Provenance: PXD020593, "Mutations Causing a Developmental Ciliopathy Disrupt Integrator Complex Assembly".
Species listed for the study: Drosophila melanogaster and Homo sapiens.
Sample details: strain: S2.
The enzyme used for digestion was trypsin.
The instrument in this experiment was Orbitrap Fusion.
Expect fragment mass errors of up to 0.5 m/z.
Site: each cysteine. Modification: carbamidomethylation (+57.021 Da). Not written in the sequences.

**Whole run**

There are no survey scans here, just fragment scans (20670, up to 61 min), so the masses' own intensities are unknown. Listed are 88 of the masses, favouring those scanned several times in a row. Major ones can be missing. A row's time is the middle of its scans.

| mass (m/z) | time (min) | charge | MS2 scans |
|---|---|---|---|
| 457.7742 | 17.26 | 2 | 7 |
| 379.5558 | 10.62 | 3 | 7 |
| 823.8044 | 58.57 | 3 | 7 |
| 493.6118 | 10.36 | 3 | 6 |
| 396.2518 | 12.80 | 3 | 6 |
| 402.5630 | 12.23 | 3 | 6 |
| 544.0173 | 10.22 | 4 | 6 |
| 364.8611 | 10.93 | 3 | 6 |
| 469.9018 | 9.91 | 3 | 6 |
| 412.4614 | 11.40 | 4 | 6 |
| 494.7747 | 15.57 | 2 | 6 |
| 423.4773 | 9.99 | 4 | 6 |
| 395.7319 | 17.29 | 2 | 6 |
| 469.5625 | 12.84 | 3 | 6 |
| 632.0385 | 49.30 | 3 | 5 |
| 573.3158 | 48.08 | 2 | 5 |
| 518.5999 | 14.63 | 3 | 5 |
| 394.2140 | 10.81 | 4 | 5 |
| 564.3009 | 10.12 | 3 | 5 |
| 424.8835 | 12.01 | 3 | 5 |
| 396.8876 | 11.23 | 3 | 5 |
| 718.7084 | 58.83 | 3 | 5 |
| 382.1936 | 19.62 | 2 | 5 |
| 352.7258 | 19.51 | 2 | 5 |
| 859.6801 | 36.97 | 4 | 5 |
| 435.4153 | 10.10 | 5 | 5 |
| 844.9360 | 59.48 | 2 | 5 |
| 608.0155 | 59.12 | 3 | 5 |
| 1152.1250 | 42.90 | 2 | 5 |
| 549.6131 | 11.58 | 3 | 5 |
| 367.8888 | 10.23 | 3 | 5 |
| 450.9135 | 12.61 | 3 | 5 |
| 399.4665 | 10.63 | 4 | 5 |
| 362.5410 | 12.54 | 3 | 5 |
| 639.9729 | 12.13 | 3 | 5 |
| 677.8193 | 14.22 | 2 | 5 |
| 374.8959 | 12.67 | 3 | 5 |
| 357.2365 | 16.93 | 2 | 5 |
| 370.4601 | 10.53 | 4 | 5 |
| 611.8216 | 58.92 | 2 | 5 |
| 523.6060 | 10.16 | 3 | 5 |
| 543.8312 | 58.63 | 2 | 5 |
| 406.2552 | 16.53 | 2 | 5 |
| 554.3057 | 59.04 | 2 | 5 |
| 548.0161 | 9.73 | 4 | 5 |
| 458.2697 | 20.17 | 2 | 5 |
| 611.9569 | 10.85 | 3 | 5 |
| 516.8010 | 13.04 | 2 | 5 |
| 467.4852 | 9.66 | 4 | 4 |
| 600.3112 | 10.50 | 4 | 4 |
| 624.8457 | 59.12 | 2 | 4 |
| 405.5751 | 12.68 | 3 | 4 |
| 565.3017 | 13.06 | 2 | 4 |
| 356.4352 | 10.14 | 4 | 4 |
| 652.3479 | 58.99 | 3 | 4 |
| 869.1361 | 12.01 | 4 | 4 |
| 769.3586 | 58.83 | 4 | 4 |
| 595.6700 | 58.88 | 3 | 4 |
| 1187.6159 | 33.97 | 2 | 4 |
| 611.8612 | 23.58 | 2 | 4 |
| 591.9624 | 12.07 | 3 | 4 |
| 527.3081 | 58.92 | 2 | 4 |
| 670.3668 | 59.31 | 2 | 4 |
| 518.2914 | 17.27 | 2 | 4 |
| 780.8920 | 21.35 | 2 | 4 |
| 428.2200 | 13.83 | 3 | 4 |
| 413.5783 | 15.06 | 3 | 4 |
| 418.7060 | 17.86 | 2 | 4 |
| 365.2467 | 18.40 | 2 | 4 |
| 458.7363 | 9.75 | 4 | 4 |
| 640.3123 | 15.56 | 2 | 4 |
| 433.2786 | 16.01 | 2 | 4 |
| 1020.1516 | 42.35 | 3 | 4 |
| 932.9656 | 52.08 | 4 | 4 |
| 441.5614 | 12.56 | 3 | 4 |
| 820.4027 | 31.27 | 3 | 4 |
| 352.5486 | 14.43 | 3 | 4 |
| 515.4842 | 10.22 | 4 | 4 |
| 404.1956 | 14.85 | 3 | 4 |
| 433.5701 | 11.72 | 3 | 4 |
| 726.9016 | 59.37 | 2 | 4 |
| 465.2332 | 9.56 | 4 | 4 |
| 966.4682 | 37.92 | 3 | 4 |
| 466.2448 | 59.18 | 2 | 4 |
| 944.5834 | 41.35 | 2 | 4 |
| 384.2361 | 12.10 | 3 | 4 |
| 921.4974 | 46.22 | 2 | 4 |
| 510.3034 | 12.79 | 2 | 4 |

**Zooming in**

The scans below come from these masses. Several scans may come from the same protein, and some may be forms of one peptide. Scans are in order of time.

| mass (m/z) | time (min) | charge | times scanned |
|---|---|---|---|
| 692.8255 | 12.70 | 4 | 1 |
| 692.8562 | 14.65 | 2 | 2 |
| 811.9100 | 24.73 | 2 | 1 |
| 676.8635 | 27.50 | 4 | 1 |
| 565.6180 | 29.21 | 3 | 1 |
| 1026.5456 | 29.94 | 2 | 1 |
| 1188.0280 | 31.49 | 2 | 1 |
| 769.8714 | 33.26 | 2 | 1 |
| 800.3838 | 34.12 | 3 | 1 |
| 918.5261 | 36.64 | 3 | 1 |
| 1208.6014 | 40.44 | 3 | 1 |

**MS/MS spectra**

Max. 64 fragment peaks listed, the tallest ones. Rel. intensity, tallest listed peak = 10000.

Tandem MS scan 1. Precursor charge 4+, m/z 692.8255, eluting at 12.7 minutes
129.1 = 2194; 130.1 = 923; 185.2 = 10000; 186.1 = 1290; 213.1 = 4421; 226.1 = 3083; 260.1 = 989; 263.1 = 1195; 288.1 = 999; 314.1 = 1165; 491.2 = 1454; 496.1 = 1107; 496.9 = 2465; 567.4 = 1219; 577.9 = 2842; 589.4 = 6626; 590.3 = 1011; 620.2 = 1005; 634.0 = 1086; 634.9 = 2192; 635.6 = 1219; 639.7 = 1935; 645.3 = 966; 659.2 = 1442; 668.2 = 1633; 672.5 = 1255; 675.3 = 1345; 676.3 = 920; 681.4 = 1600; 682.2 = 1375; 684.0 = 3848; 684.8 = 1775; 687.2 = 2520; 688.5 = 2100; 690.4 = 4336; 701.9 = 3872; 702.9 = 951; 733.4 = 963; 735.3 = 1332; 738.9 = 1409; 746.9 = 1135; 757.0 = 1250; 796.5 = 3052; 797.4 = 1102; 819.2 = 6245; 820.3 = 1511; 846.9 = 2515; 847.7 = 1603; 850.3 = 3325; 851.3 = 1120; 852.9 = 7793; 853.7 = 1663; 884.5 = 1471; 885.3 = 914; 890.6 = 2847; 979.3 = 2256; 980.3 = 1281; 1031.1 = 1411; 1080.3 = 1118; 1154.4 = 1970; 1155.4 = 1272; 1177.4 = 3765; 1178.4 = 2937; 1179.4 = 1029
Annotation:
mz,ion
129.1,y1-H2O
185.2,a2
213.1,b2
314.1,b3
491.2,y4
589.4,y10++
620.2,y5
684.0,b11++
688.5,prec-H2O++++
690.4,b6-H2O
701.9,y12++
733.4,y18+++
735.3,y6
796.5,b13++
819.2,y20+++
850.3,y7
851.3,y7 iso1
852.9,y21+++
890.6,y22+++
979.3,y8
980.3,y8 iso1
1031.1,y17++
1080.3,y9
1177.4,y10
1178.4,y10 iso1
Rank 1: VLTWAHYHKDDPQPTEDDESKEK
P(correct): 99%
Source protein: GEO01111p1 (SkpA, O77430)

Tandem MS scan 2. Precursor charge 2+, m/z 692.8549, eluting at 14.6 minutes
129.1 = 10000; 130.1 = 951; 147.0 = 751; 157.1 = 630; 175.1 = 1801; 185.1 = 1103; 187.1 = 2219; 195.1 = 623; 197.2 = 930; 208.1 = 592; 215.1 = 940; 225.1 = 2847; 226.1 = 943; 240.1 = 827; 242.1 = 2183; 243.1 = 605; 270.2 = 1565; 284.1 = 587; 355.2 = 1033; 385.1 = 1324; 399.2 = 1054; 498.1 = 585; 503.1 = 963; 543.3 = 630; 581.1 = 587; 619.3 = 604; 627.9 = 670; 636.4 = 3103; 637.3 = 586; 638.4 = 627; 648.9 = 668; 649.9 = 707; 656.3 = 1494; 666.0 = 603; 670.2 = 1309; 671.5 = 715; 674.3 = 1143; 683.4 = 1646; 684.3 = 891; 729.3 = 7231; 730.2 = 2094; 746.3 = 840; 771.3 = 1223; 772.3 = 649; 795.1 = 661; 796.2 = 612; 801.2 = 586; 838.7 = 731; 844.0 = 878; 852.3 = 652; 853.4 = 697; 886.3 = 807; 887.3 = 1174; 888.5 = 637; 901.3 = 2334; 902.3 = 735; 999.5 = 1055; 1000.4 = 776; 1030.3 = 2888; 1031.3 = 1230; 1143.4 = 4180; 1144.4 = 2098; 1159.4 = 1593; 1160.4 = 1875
Annotation:
mz,ion
157.1,y1-H2O
175.1,y1
225.1,b2-NH3
242.1,b2
355.2,b3
503.1,y4
636.4,y11++
638.4,b6-H2O
656.3,b6
729.3,y6
730.2,y6 iso1
901.3,y8
902.3,y8 iso1
1030.3,y9
1031.3,y9 iso1
1143.4,y10
1144.4,y10 iso1
Rank 1: IKLEGDPENVDR
P(correct): 99%
Source protein: Drosophila dodeca-satellite protein 1 (Dp1, Q9U982)

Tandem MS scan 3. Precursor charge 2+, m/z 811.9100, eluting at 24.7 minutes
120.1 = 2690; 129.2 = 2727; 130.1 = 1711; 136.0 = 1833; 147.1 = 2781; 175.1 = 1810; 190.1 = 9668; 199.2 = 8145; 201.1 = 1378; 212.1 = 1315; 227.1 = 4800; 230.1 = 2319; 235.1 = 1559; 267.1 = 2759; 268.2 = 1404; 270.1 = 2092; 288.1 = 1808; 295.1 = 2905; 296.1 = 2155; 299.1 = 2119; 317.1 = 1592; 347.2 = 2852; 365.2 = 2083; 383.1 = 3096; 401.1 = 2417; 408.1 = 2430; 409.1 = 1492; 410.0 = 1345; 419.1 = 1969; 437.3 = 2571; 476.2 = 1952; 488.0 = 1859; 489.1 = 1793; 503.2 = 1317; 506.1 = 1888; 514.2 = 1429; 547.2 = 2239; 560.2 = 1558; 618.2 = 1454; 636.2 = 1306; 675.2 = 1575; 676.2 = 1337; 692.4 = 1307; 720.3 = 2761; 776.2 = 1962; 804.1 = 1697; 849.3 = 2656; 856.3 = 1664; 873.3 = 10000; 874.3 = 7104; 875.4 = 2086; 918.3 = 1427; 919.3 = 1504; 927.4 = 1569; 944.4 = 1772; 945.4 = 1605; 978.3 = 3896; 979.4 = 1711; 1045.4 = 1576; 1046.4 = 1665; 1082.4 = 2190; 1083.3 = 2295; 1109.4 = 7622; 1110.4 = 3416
Annotation:
mz,ion
147.1,y1
199.2,a2
227.1,b2
347.2,y3
383.1,b4-H2O
401.1,b4
503.2,y5
514.2,b5
560.2,y6
720.3,y7
849.3,y8
978.3,y9
979.4,y9 iso1
1045.4,b9-H2O
1109.4,y10
1110.4,y10 iso1
Rank 1: LISSIMEECGGVSIK
P(correct): 99%
Source protein: Drosophila dodeca-satellite protein 1 (Dp1, Q9U982)

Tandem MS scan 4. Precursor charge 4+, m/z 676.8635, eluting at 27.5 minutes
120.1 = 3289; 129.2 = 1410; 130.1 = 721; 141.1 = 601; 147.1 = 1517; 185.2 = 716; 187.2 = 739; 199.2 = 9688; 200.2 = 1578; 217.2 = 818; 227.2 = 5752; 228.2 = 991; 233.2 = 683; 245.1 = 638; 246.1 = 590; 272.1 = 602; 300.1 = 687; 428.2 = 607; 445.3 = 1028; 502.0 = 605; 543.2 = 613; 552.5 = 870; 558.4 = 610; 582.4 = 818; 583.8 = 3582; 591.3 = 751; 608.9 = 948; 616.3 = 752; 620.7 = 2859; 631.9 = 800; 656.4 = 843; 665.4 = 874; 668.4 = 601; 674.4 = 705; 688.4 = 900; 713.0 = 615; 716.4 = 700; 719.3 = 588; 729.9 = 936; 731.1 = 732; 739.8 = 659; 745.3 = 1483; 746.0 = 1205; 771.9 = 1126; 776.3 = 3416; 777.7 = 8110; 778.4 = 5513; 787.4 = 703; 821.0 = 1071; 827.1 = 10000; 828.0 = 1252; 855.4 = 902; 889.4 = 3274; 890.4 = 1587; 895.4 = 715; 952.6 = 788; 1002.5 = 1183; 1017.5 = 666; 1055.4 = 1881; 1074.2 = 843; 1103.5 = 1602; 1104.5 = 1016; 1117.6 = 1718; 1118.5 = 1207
Annotation:
mz,ion
120.1,imm. F
147.1,y1
199.2,a2
227.2,b2
445.3,y8++
552.5,y10++
558.4,b5
591.3,y5
608.9,y11++
719.3,y6
745.3,b13++ or y20+++
776.3,y7
777.7,y21+++
827.1,y22+++
889.4,y8
890.4,y8 iso1
895.4,y16++
952.6,y17++
1002.5,y9
1074.2,y19++
1103.5,y10
1104.5,y10 iso1
1117.6,y20++
Rank 1: IIFPSNEDTDKEVITIIGKEESVK
P(correct): 99%
Source protein: Drosophila dodeca-satellite protein 1 (Dp1, Q9U982)

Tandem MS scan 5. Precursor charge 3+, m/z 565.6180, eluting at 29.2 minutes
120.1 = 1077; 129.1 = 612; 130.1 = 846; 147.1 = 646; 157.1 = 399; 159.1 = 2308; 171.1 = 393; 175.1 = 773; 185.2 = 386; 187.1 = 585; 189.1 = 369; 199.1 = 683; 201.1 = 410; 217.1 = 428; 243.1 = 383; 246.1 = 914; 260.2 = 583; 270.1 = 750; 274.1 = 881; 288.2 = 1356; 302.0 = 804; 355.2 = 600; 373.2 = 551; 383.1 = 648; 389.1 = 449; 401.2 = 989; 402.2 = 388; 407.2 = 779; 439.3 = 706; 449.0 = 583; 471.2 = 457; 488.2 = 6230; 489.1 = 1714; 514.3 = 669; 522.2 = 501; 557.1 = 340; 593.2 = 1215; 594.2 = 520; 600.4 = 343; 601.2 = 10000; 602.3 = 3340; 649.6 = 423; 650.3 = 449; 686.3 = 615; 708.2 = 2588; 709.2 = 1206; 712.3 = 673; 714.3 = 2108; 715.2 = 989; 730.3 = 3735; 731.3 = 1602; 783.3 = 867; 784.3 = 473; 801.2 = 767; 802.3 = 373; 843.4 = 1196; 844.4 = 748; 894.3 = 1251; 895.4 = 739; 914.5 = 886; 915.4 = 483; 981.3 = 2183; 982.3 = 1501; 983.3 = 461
Annotation:
mz,ion
120.1,imm. F
147.1,y1
159.1,imm. W
187.1,b3++
243.1,y2-NH3
260.2,y2
373.2,b3
401.2,b7++
407.2,y3
488.2,b4
489.1,b4 iso1
522.2,y4
593.2,y5
594.2,y5 iso1
601.2,b5
602.3,b5 iso1
686.3,a6
708.2,y6
709.2,y6 iso1
714.3,b6
715.2,b6 iso1
783.3,b7-H2O
801.2,b7
802.3,b7 iso1
894.3,y7
895.4,y7 iso1
981.3,y8
982.3,y8 iso1
Rank 1: RTDDIISWDADFLK
P(correct): 99%
Source protein: GEO01111p1 (SkpA, O77430)

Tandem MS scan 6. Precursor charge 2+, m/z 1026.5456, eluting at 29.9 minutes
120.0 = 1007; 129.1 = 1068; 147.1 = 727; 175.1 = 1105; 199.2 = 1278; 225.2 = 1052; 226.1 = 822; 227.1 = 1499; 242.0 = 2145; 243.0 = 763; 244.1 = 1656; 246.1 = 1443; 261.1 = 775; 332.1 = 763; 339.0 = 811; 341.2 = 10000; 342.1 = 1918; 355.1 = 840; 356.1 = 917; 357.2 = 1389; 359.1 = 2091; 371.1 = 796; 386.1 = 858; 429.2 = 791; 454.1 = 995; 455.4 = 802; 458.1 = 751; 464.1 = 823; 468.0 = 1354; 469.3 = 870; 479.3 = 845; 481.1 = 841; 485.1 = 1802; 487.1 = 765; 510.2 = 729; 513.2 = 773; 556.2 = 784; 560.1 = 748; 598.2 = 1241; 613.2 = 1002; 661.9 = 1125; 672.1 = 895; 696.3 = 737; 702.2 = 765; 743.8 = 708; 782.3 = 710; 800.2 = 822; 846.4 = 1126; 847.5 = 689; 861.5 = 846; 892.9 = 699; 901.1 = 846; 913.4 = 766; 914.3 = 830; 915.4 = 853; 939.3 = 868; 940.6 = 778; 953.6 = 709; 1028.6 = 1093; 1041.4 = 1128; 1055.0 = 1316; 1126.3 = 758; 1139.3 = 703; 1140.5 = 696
Annotation:
mz,ion
147.1,y1
225.2,b2-NH3
227.1,y2-NH3
242.0,b2
244.1,y2
339.0,b3-NH3
341.2,y3
356.1,b3
454.1,y4
468.0,b4-NH3
485.1,b4
598.2,b5
782.3,b7-H2O
800.2,b7
913.4,b8
939.3,y8
Rank 1: IQNELSDIVTEEVQIPPK
P(correct): 99%
Source protein: Drosophila dodeca-satellite protein 1 (Dp1, Q9U982)

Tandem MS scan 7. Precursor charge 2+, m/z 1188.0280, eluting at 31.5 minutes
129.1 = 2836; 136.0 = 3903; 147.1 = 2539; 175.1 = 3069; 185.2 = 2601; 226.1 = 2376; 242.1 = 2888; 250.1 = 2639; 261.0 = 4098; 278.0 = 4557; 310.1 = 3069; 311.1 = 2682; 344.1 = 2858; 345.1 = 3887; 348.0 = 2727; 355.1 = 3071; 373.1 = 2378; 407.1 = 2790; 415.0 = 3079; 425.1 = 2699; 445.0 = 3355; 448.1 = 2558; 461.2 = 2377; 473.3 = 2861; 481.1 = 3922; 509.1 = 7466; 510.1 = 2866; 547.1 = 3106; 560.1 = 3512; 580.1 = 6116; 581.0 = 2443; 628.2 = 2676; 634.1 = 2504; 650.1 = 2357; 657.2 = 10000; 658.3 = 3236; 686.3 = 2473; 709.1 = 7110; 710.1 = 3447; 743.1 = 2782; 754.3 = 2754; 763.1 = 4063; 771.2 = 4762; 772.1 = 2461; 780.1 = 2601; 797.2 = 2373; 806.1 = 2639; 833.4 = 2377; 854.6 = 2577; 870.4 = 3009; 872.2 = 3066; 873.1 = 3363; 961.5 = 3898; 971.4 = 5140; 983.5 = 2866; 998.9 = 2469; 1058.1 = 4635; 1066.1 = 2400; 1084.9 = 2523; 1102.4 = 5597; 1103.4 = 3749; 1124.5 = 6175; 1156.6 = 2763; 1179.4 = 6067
Annotation:
mz,ion
129.1,y1-H2O
136.0,imm. Y
147.1,y1
250.1,a2
261.0,b2-NH3
278.0,b2
310.1,y2
407.1,b3
560.1,y4
650.1,b5
657.2,y5
658.3,y5 iso1
754.3,y6-NH3
771.2,y6
772.1,y6 iso1
780.1,b6-NH3
797.2,b6
870.4,y7
971.4,y8
1102.4,y9
1103.4,y9 iso1
Rank 1: NYEENFTFEVMTVNPSYYK
P(correct): 99%
Source protein: Drosophila dodeca-satellite protein 1 (Dp1, Q9U982)

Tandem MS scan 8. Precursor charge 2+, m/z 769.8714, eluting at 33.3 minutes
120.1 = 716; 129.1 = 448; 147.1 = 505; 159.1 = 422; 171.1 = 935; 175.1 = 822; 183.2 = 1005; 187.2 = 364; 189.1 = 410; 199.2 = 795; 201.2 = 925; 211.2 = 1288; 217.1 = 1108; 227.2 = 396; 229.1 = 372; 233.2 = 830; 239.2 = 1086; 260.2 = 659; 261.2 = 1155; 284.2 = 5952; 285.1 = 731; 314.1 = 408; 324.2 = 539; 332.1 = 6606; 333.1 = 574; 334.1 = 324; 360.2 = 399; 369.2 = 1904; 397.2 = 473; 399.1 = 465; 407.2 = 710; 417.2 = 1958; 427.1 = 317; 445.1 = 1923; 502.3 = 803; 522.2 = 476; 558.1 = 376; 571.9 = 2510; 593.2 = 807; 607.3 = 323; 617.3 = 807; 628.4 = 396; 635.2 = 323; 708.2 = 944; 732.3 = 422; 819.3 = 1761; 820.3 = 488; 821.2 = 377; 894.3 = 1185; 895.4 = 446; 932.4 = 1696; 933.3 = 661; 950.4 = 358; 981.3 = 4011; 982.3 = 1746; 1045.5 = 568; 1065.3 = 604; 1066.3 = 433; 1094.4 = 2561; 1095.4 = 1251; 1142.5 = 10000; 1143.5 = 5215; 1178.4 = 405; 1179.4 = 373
Relative to scan 5, the neutral mass is about 156.10 Da lighter. Recurring here: that scan's y1, y2, y3, y4, y5, y6, y7 and y8. Moved by the same mass: scan 5's b3 to 217.1 (b2 here), b4 to 332.1 (b3 here), b5 to 445.1 (b4 here), b6 to 558.1 (b5 here).
Annotation:
mz,ion
120.1,imm. F
147.1,y1
159.1,imm. W
189.1,a2
217.1,b2
260.2,y2
314.1,b3-H2O
332.1,b3
407.2,y3
417.2,a4
427.1,b4-H2O
445.1,b4
522.2,y4
558.1,b5
593.2,y5
617.3,a6
708.2,y6
894.3,y7
895.4,y7 iso1
981.3,y8
982.3,y8 iso1
1094.4,y9
1095.4,y9 iso1
Rank 1: TDDIISWDADFLK
P(correct): 99%
Source protein: GEO01111p1 (SkpA, O77430)

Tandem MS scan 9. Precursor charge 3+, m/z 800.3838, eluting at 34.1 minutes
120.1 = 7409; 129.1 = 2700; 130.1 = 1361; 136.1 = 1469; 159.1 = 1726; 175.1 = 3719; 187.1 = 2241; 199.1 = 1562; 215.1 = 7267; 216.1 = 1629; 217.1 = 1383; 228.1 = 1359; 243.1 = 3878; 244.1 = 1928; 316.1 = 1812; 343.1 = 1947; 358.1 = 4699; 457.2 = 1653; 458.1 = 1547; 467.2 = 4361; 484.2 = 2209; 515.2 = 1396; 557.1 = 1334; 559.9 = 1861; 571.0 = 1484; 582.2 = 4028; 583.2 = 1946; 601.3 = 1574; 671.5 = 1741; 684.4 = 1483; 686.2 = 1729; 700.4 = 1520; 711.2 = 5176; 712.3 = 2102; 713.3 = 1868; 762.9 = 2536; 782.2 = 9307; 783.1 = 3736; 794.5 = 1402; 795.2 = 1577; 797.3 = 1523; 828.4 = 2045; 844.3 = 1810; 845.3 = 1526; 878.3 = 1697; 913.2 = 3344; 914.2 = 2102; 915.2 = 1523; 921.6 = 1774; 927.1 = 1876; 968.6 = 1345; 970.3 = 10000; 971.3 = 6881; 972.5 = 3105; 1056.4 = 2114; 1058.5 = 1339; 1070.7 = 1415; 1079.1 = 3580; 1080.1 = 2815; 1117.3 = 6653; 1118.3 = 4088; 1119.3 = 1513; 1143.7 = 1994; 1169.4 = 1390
Annotation:
mz,ion
120.1,imm. F
136.1,imm. Y
175.1,y1
215.1,a2
243.1,b2
358.1,b3
457.2,b4 or y7++
467.2,y3
582.2,y4
583.2,y4 iso1
711.2,y5
712.3,y5 iso1
762.9,y19+++
782.2,y6
783.1,y6 iso1
794.5,prec-H2O+++
913.2,y7
914.2,y7 iso1
970.3,y8
971.3,y8 iso1
1056.4,b9
1079.1,y18++
1117.3,y9
1118.3,y9 iso1
1143.7,y19++
1169.4,b10
Rank 1: IEDVENVKELLFGMAEDYER
P(correct): 99%
Source protein: Drosophila dodeca-satellite protein 1 (Dp1, Q9U982)

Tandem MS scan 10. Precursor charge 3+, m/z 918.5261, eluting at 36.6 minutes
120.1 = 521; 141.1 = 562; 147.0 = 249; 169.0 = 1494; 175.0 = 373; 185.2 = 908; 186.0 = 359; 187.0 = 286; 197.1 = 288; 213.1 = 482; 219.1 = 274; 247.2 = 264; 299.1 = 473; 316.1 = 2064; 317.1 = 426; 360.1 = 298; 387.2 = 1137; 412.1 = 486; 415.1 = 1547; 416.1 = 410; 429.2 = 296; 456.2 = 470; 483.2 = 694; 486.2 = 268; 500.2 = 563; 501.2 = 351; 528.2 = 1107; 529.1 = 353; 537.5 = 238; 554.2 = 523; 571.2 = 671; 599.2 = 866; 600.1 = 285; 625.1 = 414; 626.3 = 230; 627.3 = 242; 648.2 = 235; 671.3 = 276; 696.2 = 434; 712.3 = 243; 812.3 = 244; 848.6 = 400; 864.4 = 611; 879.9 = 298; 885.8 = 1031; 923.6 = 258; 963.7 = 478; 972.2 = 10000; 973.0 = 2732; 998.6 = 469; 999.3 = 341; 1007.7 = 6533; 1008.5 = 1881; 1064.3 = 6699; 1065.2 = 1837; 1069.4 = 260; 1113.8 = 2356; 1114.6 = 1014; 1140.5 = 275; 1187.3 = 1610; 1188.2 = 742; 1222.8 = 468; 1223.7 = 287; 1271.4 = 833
Annotation:
mz,ion
120.1,imm. F
175.0,y1
185.2,a2
213.1,b2
528.2,b5
529.1,b5 iso1
627.3,b6
923.6,y14++
972.2,y15++
1007.7,b10 or y16++
1064.3,y17++
1113.8,y18++
1187.3,y19++
1222.8,y20++
1271.4,y21++
Rank 1: LVPAFVLAPVYQNYPLRPWLLQR
P(correct): 99%
Source protein: GH03217p (BcDNA:GH03217, Q95U65)

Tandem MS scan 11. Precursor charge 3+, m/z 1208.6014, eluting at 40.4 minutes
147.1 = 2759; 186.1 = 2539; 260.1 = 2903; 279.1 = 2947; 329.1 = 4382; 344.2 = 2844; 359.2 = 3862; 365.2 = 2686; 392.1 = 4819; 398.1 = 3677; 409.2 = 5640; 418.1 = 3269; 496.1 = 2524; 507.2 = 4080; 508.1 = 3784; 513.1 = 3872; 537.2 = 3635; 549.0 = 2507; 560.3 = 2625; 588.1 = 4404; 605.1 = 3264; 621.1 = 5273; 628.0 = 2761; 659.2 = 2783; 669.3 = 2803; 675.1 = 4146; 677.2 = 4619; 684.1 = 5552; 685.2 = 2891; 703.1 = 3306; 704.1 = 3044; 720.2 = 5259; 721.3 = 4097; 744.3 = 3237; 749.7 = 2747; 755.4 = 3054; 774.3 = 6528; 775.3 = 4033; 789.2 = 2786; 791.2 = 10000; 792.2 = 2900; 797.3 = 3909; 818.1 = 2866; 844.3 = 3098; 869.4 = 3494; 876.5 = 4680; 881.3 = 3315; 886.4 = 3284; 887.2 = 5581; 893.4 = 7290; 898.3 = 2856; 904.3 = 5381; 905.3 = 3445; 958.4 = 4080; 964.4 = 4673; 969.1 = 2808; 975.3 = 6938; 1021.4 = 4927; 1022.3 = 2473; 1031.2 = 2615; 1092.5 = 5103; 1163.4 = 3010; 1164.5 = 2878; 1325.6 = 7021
Annotation:
mz,ion
147.1,y1
260.1,y2
279.1,b2
359.2,y3
392.1,b3
507.2,b4
621.1,b5
659.2,y6-H2O
677.2,y6
720.2,b6
755.4,y16++
791.2,b7
792.2,b7 iso1
876.5,y19++
893.4,y8
904.3,b8
905.3,b8 iso1
964.4,y9
975.3,b9
1021.4,y10
1022.3,y10 iso1
1092.5,y11 or y23++
1163.4,y12
1325.6,y28++
Rank 1: DYLDNVAIAPPTIGAFLTGQGSGSDAAGASENGFVIK
P(correct): 99%
Source protein: Drosophila dodeca-satellite protein 1 (Dp1, Q9U982)

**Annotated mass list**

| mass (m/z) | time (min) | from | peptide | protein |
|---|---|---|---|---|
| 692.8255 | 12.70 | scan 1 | VLTWAHYHKDDPQPTEDDESKEK | SkpA |
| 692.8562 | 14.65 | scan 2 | IKLEGDPENVDR | Dp1 |
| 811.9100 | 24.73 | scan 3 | LISSIMEECGGVSIK | Dp1 |
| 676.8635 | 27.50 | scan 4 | IIFPSNEDTDKEVITIIGKEESVK | Dp1 |
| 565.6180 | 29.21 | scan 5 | RTDDIISWDADFLK | SkpA |
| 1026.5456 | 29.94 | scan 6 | IQNELSDIVTEEVQIPPK | Dp1 |
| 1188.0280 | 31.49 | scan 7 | NYEENFTFEVMTVNPSYYK | Dp1 |
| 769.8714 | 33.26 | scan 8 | TDDIISWDADFLK | SkpA |
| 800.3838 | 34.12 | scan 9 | IEDVENVKELLFGMAEDYER | Dp1 |
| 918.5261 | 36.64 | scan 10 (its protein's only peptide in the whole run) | LVPAFVLAPVYQNYPLRPWLLQR | GH03217p (Q95U65) (rests on one peptide) |
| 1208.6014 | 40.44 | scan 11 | DYLDNVAIAPPTIGAFLTGQGSGSDAAGASENGFVIK | Dp1 |

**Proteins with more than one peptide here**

- Scans 1, 5 and 8: 3 peptides of GEO01111p1 (SkpA, O77430). These scans cover residues 57-93 of its 162 residues.
- Scans 2, 3, 4, 6, 7, 9 and 11: 7 peptides of Drosophila dodeca-satellite protein 1 (Dp1, Q9U982). These scans cover residues 424-435, 446-464, 661-678, 690-704, 776-799 and 1198-1254 of its 1301 residues.